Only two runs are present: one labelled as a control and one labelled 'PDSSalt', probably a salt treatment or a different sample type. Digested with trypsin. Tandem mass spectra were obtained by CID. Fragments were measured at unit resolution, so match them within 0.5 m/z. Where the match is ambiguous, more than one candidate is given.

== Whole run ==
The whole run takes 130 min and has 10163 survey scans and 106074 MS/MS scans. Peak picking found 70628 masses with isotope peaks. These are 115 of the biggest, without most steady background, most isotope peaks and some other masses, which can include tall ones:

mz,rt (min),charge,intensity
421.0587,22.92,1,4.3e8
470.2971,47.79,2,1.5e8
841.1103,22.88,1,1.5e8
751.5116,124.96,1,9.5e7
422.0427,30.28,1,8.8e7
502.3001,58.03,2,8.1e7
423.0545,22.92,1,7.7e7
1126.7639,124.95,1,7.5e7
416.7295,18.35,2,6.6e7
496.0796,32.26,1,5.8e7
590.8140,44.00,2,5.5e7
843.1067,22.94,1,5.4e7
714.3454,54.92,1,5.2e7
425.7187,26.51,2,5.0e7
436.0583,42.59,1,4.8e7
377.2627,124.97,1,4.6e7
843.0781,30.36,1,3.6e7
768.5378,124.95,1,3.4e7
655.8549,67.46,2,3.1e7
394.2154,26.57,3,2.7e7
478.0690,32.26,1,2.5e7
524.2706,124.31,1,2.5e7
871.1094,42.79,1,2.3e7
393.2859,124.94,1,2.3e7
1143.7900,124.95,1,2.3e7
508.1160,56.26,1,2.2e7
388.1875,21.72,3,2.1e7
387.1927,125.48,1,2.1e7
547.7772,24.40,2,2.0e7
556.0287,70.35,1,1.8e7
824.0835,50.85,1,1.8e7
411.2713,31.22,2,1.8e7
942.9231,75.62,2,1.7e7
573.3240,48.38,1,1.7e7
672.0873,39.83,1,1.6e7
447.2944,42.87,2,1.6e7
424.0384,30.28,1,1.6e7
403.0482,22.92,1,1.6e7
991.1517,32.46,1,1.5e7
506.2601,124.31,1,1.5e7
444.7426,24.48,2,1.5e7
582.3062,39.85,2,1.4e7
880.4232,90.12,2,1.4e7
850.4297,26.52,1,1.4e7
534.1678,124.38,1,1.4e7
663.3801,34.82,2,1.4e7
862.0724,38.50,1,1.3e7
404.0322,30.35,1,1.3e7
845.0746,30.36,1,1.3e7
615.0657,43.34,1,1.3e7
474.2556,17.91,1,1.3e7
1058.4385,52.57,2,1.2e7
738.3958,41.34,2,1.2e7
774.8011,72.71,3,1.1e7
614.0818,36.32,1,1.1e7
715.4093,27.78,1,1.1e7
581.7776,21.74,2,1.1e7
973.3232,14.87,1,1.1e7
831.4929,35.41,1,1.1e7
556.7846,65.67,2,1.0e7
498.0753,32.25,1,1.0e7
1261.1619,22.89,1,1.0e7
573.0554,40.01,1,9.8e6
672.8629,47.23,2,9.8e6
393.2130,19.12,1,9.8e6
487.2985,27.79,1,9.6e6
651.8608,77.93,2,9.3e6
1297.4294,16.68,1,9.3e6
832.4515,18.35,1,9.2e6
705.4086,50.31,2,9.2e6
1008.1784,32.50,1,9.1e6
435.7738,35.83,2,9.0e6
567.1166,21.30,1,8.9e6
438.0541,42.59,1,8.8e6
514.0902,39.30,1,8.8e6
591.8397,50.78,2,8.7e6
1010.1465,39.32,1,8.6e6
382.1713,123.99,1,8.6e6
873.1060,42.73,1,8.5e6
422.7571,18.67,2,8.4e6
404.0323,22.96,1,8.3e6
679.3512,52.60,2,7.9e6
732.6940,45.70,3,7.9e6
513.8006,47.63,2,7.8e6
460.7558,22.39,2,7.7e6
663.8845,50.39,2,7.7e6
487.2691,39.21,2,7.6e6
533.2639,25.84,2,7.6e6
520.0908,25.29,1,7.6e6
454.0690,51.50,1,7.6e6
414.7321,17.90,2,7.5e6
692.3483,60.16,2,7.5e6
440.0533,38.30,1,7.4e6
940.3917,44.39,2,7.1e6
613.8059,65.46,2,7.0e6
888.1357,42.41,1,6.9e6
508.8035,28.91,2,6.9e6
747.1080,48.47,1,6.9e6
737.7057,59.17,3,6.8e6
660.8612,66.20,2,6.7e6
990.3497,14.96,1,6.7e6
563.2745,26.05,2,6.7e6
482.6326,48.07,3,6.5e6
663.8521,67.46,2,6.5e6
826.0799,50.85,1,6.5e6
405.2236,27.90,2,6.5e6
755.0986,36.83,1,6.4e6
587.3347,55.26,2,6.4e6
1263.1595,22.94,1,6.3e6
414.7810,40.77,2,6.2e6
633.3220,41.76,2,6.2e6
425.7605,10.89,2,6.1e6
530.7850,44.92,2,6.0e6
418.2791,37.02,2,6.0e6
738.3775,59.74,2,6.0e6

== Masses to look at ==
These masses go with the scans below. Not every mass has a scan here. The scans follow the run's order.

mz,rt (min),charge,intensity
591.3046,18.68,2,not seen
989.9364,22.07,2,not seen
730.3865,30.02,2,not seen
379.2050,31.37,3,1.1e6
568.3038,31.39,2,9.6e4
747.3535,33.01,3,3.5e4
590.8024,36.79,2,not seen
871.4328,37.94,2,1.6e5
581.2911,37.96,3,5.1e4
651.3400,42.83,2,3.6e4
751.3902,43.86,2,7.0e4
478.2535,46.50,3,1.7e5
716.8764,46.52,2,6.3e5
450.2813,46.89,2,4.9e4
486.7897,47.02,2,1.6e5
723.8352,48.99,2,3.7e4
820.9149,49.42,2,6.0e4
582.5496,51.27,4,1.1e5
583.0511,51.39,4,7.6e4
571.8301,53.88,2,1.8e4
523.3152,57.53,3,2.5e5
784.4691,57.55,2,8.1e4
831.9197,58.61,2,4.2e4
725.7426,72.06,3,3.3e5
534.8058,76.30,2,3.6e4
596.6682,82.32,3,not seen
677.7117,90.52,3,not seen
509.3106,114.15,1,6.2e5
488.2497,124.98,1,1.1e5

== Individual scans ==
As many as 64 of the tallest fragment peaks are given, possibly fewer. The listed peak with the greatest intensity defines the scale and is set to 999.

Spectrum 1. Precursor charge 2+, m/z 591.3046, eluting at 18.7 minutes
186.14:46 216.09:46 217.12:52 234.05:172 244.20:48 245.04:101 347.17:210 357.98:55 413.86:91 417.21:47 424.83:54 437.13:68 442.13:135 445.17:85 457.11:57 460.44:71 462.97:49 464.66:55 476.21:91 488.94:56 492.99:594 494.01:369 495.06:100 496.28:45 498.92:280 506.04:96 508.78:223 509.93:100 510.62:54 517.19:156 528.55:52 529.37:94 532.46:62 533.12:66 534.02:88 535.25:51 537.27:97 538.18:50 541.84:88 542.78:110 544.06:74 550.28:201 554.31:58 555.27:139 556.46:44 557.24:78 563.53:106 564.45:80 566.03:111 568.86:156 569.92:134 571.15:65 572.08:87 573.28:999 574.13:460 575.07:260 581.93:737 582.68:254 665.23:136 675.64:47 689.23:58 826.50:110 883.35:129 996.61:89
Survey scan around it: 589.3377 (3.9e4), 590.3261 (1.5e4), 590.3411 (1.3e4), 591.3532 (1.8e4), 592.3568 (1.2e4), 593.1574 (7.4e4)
Best candidate: GQLGHGDTLQR
Probability: 0.99
Could also be: none found
Peak annotations:
581.93,parent-H2O++
492.99,b5
498.92,y9++
550.28,b6
517.19,y4
665.23,b7
442.13,y8++
883.35,y8
826.50,y7
413.86,y7++
476.21,b5-NH3
996.61,y9
533.12,b6-NH3
689.23,y6
186.14,b2

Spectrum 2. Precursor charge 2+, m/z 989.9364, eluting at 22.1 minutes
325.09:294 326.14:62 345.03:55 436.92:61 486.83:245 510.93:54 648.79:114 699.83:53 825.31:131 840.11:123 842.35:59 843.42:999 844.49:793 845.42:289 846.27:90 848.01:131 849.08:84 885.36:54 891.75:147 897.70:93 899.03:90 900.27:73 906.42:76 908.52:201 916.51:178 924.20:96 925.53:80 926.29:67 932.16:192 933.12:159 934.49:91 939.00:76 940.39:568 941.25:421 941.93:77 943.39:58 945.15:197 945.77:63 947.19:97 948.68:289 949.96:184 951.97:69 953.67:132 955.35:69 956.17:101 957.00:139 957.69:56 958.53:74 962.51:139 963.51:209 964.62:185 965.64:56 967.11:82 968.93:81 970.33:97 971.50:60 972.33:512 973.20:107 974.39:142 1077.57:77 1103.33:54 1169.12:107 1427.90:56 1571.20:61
Best candidate: unassigned

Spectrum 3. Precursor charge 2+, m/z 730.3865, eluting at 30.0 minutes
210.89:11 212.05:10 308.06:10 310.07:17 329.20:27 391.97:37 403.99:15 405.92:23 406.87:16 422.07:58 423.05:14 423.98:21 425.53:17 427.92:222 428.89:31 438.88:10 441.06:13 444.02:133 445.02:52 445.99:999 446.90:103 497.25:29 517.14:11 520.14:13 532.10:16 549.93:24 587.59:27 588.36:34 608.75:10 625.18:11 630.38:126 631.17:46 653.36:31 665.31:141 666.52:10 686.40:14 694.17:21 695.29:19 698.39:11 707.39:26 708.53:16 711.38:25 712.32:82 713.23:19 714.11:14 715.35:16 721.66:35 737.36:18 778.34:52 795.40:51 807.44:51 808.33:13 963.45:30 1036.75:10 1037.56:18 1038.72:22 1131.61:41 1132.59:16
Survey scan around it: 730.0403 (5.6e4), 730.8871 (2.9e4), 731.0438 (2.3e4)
Best candidate: AEPVANAAAPAPAPGR
Probability: 0.90
Could also be: none found
Peak annotations:
665.31,y7
630.38,y14++
778.34,b9-NH3
795.40,b9
807.44,y9
1131.61,b13
653.36,b7
963.45,b11
497.25,y5
329.20,y3
707.39,b8-NH3
1132.59,b13 13C
808.33,y9 13C

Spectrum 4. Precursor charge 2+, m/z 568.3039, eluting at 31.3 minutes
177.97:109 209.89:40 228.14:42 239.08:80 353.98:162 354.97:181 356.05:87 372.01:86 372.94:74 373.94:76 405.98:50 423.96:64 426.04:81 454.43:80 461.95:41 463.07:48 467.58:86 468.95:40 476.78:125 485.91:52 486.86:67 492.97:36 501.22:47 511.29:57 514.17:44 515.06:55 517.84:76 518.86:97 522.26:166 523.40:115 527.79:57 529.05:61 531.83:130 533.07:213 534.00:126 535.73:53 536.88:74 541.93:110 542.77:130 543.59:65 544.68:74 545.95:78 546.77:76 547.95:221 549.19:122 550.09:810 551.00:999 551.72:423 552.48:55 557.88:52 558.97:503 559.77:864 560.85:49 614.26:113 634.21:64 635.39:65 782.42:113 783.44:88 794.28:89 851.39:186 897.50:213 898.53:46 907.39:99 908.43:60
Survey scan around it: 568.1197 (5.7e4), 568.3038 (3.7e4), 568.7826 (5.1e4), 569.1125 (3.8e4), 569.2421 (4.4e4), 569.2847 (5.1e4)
Best candidate: THDFLPIHR
Probability: 0.98
Could also be: none found
Peak annotations:
558.97,parent-H2O++
897.50,y7
522.26,y4
353.98,b3
614.26,b5
782.42,y6
239.08,b2
517.84,y8++
635.39,y5
501.22,b4
898.53,y7 13C

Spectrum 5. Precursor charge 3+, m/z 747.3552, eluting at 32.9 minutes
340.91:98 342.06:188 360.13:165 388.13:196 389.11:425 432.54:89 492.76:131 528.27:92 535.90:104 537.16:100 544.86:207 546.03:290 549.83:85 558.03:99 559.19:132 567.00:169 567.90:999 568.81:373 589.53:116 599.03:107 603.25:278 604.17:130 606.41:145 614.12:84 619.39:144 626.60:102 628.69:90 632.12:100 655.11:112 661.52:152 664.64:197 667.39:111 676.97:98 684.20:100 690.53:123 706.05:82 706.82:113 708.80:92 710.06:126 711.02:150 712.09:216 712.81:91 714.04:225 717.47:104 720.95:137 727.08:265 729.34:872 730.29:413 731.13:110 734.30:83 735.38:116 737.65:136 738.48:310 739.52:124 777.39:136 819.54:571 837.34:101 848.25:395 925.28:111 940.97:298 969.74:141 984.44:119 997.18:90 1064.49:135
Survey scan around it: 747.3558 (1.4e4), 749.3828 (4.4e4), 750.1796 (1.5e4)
Best candidate: KVEDGEGAAAAADAPAAAAGGEGQR
Probability: 0.75
Could also be: something else (0.25)
Peak annotations:
819.54,b19++
848.25,b20++
940.97,b22++
546.03,y5
603.25,y6
360.13,y3
969.74,b23++
604.17,y6 13C
984.44,y11
535.90,b12++
528.27,y12++ or y5-H2O
712.81,b16++
628.69,b14++

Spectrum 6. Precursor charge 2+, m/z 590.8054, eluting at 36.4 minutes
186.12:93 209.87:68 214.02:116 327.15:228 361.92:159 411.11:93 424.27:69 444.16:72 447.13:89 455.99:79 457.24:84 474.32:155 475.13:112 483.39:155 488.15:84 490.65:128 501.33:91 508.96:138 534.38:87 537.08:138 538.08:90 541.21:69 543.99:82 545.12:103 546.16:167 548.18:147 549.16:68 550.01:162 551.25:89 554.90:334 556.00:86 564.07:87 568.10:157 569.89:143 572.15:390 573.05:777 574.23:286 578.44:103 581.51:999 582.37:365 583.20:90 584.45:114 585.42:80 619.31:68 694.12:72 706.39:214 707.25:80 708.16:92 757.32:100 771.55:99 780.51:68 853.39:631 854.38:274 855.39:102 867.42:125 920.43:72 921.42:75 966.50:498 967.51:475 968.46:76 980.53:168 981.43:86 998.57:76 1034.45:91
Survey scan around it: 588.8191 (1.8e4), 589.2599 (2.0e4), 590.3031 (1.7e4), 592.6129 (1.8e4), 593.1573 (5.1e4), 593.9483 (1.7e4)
Best candidate: NVIFSATDNAK via the M+1 peak
Probability: 0.99
Could also be: none found
Peak annotations:
581.51,parent-H2O++
853.39,y8
966.50,y9
854.38,y8 13C
327.15,b3
706.39,y7
474.32,b4
548.18,y5
214.02,b2
186.12,a2
447.13,y4
457.24,b4-NH3
707.25,y7 13C
549.16,y5 13C
619.31,y6

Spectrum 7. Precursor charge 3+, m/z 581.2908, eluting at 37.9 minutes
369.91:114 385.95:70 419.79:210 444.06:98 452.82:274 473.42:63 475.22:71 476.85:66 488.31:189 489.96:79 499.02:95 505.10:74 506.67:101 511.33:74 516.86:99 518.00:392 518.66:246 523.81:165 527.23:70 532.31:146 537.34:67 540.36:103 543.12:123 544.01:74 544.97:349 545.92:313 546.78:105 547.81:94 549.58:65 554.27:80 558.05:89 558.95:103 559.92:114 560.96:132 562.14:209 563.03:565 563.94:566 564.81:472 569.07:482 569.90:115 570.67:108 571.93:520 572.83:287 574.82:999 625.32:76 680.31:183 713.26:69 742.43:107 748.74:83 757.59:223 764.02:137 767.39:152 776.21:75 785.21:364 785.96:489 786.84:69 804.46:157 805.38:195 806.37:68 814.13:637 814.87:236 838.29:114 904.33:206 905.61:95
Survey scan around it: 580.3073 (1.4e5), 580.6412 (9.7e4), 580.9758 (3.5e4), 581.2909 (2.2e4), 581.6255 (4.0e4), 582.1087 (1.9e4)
Best candidate: VEPEVAAAAPAEETTTR
Probability: 0.90
Could also be: none found
Peak annotations:
452.82,y8++
757.59,y15++
419.79,b9++
904.33,y8
488.31,y9++
523.81,y10++
767.39,b8
838.29,b9
554.27,b5
625.32,b6

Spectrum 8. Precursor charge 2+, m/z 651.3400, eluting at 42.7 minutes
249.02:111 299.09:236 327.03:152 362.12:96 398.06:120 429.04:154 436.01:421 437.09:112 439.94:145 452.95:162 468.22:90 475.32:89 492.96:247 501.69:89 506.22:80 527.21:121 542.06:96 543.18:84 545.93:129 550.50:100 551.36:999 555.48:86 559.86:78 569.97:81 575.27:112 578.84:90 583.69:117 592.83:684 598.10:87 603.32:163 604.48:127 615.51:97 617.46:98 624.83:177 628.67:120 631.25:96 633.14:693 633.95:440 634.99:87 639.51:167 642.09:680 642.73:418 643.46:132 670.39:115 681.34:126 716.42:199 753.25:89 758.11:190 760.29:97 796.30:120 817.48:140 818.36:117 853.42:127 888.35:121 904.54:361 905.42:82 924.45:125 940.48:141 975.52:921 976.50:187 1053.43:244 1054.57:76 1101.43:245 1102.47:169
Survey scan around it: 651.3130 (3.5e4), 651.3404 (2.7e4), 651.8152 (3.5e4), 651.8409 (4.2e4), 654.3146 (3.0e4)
Best candidate: YYASTIQLTGGK
Probability: 0.99
Could also be: none found
Peak annotations:
975.52,y10
642.09,parent-H2O++
904.54,y9
299.09,a2
716.42,y7
976.50,y10 13C
603.32,y6
452.95,y9++
327.03,b2
940.48,b8
817.48,y8
681.34,b6-H2O
398.06,b3
362.12,y4
475.32,y5
905.42,y9 13C
569.97,y11++

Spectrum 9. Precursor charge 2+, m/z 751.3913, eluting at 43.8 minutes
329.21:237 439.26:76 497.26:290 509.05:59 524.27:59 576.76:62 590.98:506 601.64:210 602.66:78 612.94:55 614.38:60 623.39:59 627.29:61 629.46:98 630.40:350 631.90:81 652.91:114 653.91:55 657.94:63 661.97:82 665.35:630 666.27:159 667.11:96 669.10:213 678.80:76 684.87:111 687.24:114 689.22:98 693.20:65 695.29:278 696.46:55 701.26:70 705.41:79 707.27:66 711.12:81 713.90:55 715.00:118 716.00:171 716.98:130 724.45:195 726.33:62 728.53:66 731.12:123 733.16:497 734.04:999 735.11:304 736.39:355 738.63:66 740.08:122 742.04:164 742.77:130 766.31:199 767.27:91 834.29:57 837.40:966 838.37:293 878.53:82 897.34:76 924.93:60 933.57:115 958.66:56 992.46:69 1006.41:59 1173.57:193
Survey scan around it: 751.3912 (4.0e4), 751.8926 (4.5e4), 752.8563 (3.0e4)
Against scan 3, the neutral mass is about 42.01 Da heavier. Recurring here: that scan's y3, y5, y7 and y14++. Moved by the same mass: scan 3's b7 to 695.29, b9 to 837.40, b13 to 1173.57.
Best candidate: [+42.0106]-AEPVANAAAPAPAPGR
Probability: 0.99
Could also be: none found
Peak annotations:
837.40,b9
665.35,y7
736.39,y8
630.40,y14++
838.37,b9 13C
497.26,y5
695.29,b7
329.21,y3
766.31,b8
1173.57,b13
666.27,y7 13C
767.27,b8 13C
878.53,y10
439.26,b4
992.46,y11
696.46,b7 13C

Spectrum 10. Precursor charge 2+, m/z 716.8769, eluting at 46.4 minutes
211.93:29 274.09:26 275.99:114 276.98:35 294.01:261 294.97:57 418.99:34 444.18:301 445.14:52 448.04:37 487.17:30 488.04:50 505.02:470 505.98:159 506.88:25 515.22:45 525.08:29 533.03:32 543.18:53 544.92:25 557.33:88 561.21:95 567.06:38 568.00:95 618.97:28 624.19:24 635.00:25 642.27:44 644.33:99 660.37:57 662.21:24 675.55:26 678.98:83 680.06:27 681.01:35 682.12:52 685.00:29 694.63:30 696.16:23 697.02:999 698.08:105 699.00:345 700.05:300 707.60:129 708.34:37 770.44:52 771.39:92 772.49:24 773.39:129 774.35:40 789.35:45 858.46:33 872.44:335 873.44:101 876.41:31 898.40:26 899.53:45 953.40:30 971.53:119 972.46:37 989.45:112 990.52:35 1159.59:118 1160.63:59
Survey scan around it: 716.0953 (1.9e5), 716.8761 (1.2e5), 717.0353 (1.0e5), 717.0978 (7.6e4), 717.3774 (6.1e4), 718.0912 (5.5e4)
Best candidate: IC[+57.0215]STVVESLPTAR
Probability: 0.99
Could also be: none found
Peak annotations:
872.44,y8
444.18,y4
773.39,y7
707.60,parent-H2O++
971.53,y9
1159.59,y11
989.45,b9
873.44,y8 13C
644.33,y6
561.21,b5
771.39,b7-H2O
557.33,y5
1160.63,y11 13C
543.18,b5-H2O
789.35,b7
642.27,b6-H2O
774.35,y7 13C
972.46,y9 13C
990.52,b9 13C
858.46,b8-H2O
876.41,b8
274.09,b2
772.49,b7-H2O 13C

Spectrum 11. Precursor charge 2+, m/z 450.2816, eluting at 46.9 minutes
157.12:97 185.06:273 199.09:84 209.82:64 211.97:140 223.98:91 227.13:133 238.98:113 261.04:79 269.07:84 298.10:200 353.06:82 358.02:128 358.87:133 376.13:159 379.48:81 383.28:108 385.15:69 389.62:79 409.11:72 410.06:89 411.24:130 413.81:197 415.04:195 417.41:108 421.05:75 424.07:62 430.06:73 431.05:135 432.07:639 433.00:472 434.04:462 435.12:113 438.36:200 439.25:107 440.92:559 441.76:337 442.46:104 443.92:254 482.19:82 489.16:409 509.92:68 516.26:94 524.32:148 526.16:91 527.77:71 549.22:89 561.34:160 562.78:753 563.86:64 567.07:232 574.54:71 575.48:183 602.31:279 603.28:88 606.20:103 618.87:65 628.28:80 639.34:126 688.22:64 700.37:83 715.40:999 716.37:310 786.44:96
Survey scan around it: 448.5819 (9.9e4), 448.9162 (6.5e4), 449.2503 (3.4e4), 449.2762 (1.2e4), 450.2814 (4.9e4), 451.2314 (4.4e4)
Best candidate: IALLLDNK
Probability: 0.90
Could also be: none found
Peak annotations:
715.40,y6
440.92,parent-H2O++
489.16,y4
716.37,y6 13C
602.31,y5
185.06,b2
298.10,b3
376.13,y3
524.32,b5
411.24,b4
639.34,b6
383.28,a4
157.12,a2
786.44,y7
603.28,y5 13C
261.04,y2

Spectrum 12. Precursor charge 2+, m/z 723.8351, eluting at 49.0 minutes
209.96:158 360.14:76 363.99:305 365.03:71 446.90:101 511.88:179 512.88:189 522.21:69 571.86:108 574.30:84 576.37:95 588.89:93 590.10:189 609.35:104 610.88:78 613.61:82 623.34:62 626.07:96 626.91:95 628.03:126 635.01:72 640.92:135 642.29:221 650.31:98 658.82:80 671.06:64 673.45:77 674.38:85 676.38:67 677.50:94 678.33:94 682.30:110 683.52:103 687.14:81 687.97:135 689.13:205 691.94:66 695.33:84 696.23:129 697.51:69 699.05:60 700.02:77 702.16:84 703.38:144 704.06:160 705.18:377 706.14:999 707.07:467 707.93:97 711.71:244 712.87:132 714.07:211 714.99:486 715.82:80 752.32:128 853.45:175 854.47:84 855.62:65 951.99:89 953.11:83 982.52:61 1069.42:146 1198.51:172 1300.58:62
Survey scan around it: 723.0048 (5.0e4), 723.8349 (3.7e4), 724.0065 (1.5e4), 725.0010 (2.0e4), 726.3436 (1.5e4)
Best candidate: FTESETEFSELK
Probability: 0.99
Could also be: none found
Peak annotations:
714.99,parent-H2O++
853.45,y7
1198.51,y10
1069.42,y9
752.32,y6
650.31,y11++
576.37,b5-H2O
695.33,b6
854.47,y7 13C
360.14,b3-H2O
1300.58,b11
623.34,y5
982.52,y8

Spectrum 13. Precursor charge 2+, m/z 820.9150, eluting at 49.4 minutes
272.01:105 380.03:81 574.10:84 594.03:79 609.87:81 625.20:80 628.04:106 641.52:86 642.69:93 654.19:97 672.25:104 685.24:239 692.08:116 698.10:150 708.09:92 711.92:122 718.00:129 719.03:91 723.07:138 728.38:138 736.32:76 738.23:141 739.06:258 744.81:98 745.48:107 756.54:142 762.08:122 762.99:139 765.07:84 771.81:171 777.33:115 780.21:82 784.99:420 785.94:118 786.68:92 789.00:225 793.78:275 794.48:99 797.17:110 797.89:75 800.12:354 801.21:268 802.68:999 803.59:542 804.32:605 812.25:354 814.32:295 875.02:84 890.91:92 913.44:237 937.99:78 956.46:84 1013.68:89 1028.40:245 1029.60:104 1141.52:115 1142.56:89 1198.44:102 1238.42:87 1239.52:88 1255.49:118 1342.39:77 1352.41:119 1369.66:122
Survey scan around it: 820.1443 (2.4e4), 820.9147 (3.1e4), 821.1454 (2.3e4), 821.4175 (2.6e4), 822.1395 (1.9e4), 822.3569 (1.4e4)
Best candidate: LGQSGGLDVEGNELPR
Probability: 0.99
Could also be: none found
Peak annotations:
812.25,parent-H2O++
814.32,y7
1028.40,y9
685.24,y6
913.44,y8
728.38,b8
1369.66,b14
1255.49,y12
1141.52,y10
272.01,y2
1029.60,y9 13C
1198.44,y11
1142.56,y10 13C
1239.52,b13-NH3
956.46,b10
736.32,y14++

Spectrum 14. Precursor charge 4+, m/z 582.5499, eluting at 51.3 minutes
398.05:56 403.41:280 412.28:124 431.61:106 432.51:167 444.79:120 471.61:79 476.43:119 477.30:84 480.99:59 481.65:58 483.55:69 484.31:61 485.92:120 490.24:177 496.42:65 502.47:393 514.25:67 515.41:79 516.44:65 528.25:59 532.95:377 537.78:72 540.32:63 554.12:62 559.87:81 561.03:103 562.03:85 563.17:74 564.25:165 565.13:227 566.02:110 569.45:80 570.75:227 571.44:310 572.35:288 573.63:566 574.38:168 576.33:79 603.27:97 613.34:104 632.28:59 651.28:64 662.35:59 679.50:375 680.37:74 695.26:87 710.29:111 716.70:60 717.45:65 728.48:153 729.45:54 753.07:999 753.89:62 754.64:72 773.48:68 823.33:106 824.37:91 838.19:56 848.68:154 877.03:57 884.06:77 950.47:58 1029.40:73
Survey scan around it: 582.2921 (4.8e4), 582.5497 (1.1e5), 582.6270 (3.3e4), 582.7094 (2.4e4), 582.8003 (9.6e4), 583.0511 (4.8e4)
Best candidate: NVHSNTGIFGIHTSTEAAFVPK
Probability: 0.99
Could also be: none found
Peak annotations:
753.07,y14++
502.47,y14+++
679.50,y13++
570.75,b11++
490.24,y4
848.68,b16++
412.28,b8++
485.92,b9++
710.29,b7
823.33,b8
884.06,b17++
632.28,y6
838.19,y16++

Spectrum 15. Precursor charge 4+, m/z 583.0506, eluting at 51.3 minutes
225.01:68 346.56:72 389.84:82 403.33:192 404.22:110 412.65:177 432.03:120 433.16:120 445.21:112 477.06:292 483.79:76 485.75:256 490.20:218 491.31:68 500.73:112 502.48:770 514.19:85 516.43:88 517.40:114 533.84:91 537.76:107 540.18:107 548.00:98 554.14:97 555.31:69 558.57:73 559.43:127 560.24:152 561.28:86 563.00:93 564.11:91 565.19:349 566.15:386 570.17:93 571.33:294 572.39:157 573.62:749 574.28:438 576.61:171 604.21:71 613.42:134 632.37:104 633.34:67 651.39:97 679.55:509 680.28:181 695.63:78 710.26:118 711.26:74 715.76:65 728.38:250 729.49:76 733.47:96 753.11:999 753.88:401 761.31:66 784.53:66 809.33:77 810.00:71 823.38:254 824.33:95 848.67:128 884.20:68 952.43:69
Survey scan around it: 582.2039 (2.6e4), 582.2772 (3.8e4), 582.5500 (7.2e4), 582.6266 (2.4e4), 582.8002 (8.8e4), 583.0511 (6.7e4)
Best candidate: NVHSNTGIFGIHTSTEAAFVPK via the M+2 peak
Probability: 0.99
Could also be: none found
Peak annotations:
753.11,y14++
502.48,y14+++
679.55,y13++
566.15,b16+++
485.75,b9++
823.38,b8
490.20,y4
848.67,b16++
432.03,y8++
710.26,b7
540.18,y15+++
632.37,y6
733.47,b14++
824.33,b8 13C
514.19,b10++
809.33,y15++
952.43,b9-H2O
491.31,y4 13C
884.20,b17++
761.31,y7

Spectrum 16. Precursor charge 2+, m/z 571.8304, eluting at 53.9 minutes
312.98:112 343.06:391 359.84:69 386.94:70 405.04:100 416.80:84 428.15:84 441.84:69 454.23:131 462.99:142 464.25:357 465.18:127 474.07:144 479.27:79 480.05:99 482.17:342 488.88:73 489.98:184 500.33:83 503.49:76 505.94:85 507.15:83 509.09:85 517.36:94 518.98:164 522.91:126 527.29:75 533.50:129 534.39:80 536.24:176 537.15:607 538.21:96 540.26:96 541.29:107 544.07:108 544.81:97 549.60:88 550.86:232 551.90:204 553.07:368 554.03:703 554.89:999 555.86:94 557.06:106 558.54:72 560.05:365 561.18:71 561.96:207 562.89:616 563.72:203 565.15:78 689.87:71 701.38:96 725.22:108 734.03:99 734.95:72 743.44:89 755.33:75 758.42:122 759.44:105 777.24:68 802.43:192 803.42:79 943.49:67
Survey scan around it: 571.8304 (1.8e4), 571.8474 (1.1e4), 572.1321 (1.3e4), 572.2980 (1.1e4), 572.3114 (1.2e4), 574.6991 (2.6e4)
Best candidate: AKEVVVENVR
Probability: 0.30
Could also be: IGGLTLNELGR (0.10); something else (0.60)
Another sequence also explains some of the peaks.
Peak annotations (top candidate):
562.89,parent-H2O++
517.36,y4
428.15,b4
500.33,y4-NH3
755.33,b7
527.29,b5
943.49,y8

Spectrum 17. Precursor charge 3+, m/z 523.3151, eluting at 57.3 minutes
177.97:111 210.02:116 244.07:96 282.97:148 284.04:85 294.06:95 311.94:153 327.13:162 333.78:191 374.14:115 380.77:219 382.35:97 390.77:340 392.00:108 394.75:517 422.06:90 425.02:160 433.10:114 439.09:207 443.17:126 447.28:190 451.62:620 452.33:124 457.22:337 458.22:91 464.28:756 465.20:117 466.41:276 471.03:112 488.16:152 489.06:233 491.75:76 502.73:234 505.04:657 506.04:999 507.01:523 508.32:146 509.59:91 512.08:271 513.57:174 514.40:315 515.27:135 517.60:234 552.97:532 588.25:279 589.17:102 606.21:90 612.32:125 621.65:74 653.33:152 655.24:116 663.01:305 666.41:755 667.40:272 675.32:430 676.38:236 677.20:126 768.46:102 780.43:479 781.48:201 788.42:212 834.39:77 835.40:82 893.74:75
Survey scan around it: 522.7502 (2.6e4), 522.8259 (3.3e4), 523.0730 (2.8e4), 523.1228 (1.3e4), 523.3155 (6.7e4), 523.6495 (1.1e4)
Best candidate: HGGVIPNINPVLLPK
Probability: 0.45
Could also be: HGGVLPNINPVLLPK (0.45)
I/L variants: identical fragment masses.
Peak annotations (top candidate):
464.28,b5
666.41,y6
451.62,b9++
552.97,y10++
394.75,b8++
780.43,y7
675.32,b7
390.77,y7++
663.01,b13++
667.40,y6 13C
676.38,b7 13C
517.60,parent-H2O+++
788.42,b8
781.48,y7 13C
447.28,y8++
465.20,b5 13C
244.07,y2
893.74,y8

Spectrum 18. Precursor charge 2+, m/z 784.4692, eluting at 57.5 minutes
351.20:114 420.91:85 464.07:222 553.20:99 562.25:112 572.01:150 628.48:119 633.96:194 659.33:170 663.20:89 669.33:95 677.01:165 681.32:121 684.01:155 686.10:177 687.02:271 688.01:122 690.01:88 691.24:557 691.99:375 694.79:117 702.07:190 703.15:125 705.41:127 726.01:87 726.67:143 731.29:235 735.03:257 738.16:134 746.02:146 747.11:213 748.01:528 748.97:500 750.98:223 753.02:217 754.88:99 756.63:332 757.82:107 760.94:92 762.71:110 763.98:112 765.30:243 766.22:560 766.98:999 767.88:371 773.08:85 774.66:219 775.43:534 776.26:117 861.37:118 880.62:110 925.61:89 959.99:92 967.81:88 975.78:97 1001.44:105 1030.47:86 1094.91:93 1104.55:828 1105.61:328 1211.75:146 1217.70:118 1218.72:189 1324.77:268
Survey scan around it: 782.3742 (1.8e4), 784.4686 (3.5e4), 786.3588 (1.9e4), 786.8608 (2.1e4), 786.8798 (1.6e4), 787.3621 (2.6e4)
Best candidate: HGGVIPNINPVLLPK
Probability: 0.20
Could also be: HGGVLPNINPVLLPK (0.20); something else (0.60)
I/L variants: identical fragment masses.
Peak annotations (top candidate):
1104.55,y10
775.43,parent-H2O++
1105.61,y10 13C
1324.77,b13
464.07,b5
1211.75,b12
1217.70,y11
351.20,b4

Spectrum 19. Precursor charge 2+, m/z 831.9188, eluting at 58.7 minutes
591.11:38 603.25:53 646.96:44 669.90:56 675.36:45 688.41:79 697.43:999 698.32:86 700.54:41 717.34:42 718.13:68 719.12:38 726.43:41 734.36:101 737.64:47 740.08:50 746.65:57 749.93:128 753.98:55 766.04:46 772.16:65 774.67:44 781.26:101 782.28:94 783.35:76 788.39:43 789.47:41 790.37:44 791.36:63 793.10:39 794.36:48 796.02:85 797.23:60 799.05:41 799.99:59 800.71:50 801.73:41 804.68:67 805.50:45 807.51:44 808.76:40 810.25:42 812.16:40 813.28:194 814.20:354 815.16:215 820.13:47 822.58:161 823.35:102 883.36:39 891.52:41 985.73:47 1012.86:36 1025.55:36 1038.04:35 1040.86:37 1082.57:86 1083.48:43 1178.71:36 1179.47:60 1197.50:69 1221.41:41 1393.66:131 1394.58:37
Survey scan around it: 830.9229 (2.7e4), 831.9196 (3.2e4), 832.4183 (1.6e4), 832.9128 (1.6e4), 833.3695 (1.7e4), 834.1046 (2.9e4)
Best candidate: LGVPVDGSALYETADR
Probability: 0.99
Could also be: none found
Peak annotations:
697.43,y13++
822.58,parent-H2O++
1393.66,y13
1082.57,y10
1197.50,y11
1179.47,y11-H2O
1083.48,y10 13C
891.52,b10-H2O
1394.58,y13 13C
1025.55,y9

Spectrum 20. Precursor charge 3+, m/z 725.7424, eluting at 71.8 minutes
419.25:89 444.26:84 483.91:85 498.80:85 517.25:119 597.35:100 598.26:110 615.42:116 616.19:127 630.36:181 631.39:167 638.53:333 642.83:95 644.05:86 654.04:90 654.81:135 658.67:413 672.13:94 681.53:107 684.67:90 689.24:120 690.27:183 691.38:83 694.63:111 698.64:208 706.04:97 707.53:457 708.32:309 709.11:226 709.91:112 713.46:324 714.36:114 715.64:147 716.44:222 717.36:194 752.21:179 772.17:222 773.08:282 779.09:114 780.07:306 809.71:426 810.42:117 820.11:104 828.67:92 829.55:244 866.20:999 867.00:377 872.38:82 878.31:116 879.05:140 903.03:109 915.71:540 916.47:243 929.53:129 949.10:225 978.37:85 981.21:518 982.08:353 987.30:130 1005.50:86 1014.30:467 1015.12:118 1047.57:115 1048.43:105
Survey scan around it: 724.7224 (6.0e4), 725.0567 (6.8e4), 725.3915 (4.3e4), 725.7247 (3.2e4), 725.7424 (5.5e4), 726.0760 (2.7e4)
Best candidate: VNMVLDNLPLVVPVQRPDR via the M+1 peak
Probability: 0.99
Could also be: none found
Peak annotations:
866.20,y15++
915.71,y16++
981.21,y17++
809.71,y14++
638.53,y11++
498.80,b9++
444.26,b4

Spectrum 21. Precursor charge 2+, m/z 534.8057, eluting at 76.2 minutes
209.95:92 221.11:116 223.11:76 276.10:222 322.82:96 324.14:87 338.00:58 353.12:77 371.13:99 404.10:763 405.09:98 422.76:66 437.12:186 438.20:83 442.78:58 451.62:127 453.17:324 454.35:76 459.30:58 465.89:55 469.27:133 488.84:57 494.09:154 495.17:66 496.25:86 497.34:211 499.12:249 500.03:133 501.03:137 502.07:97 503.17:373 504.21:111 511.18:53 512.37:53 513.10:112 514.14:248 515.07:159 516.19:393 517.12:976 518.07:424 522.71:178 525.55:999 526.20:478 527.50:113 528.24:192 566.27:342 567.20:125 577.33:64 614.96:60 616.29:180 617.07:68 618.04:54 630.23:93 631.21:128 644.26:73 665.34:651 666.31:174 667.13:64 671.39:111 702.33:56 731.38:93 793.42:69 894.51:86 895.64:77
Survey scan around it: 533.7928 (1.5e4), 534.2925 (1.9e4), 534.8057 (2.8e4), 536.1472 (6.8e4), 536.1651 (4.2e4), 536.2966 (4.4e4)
Best candidate: [-17.0265]-QLLDLVQTR
Probability: 0.99
Could also be: none found
Peak annotations:
525.55,parent-H2O++
404.10,y3
665.34,b6
503.17,y4
566.27,b5
453.17,b4
276.10,y2
616.29,y5
666.31,b6 13C
567.20,b5 13C
504.21,y4 13C
405.09,y3 13C
731.38,y6
894.51,b8
454.35,b4 13C
793.42,b7
422.76,y7++

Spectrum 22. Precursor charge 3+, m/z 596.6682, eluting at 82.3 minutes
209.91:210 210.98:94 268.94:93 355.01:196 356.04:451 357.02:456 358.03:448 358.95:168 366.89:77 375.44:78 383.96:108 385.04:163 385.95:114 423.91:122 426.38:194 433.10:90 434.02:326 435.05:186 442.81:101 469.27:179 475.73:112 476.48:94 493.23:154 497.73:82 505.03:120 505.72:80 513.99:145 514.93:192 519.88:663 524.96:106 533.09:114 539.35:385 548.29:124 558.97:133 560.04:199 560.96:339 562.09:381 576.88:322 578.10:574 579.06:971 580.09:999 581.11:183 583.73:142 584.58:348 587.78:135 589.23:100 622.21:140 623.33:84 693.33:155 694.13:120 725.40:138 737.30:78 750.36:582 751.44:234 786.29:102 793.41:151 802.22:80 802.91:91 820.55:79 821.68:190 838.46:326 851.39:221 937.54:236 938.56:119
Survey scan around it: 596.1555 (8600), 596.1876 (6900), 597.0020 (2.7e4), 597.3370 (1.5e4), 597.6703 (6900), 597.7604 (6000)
Best candidate: ALLQDIAIVTGAEFQAK
Probability: 0.99
Could also be: none found
Peak annotations:
519.88,b10++
750.36,y7
539.35,b11-H2O++
838.46,b8
937.54,b9
751.44,y7 13C
851.39,y8
426.38,y8++ or b4
821.68,b16++
469.27,b9++
693.33,y6
493.23,y4
583.73,b12++
622.21,y5
725.40,b7
548.29,b11++
938.56,b9 13C
475.73,y9++
802.91,y15++
820.55,b8-H2O

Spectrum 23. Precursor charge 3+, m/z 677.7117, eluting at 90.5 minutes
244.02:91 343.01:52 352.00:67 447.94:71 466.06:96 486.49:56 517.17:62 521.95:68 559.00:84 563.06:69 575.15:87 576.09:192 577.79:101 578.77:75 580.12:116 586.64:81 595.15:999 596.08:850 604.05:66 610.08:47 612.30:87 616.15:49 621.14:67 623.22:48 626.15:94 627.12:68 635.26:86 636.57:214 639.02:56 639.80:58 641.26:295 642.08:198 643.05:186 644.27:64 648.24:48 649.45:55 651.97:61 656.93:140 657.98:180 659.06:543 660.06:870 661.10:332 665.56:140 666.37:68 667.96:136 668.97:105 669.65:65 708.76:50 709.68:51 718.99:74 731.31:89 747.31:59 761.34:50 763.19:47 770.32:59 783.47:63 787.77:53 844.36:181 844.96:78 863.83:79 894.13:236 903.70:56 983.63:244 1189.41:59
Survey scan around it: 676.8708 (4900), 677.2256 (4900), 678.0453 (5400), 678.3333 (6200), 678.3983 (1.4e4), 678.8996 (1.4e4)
Best candidate: ETAYEILVAAAGASGGLIVPK via the M+1 peak
Probability: 0.75
Could also be: something else (0.25)
Peak annotations:
595.15,b12++
894.13,b19++
576.09,b5-H2O
844.36,b18++
665.56,b14-H2O++ or y7-H2O
244.02,y2
731.31,b16++
718.99,y16++
783.47,y17++
1189.41,b12

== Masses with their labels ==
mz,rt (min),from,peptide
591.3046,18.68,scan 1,GQLGHGDTLQR
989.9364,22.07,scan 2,unknown
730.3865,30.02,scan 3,AEPVANAAAPAPAPGR
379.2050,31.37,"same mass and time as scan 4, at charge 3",THDFLPIHR
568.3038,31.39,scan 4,THDFLPIHR
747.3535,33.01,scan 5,KVEDGEGAAAAADAPAAAAGGEGQR (uncertain)
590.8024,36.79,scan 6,NVIFSATDNAK via the M+1 peak
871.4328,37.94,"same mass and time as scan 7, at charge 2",VEPEVAAAAPAEETTTR
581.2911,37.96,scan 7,VEPEVAAAAPAEETTTR
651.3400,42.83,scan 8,YYASTIQLTGGK
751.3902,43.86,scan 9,[+42.0106]-AEPVANAAAPAPAPGR
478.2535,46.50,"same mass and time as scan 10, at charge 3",IC[+57.0215]STVVESLPTAR
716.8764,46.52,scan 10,IC[+57.0215]STVVESLPTAR
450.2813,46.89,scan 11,IALLLDNK
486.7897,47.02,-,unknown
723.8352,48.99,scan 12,FTESETEFSELK
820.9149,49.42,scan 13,LGQSGGLDVEGNELPR
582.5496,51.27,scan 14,NVHSNTGIFGIHTSTEAAFVPK
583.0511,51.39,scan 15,NVHSNTGIFGIHTSTEAAFVPK via the M+2 peak
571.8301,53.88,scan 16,AKEVVVENVR (only a guess)
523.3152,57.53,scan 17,HGGVIPNINPVLLPK (I or L uncertain)
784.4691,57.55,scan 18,HGGVIPNINPVLLPK (only a guess)
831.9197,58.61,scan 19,LGVPVDGSALYETADR
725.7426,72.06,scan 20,VNMVLDNLPLVVPVQRPDR via the M+1 peak
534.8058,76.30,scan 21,[-17.0265]-QLLDLVQTR
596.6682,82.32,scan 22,ALLQDIAIVTGAEFQAK
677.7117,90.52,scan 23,ETAYEILVAAAGASGGLIVPK via the M+1 peak (uncertain)
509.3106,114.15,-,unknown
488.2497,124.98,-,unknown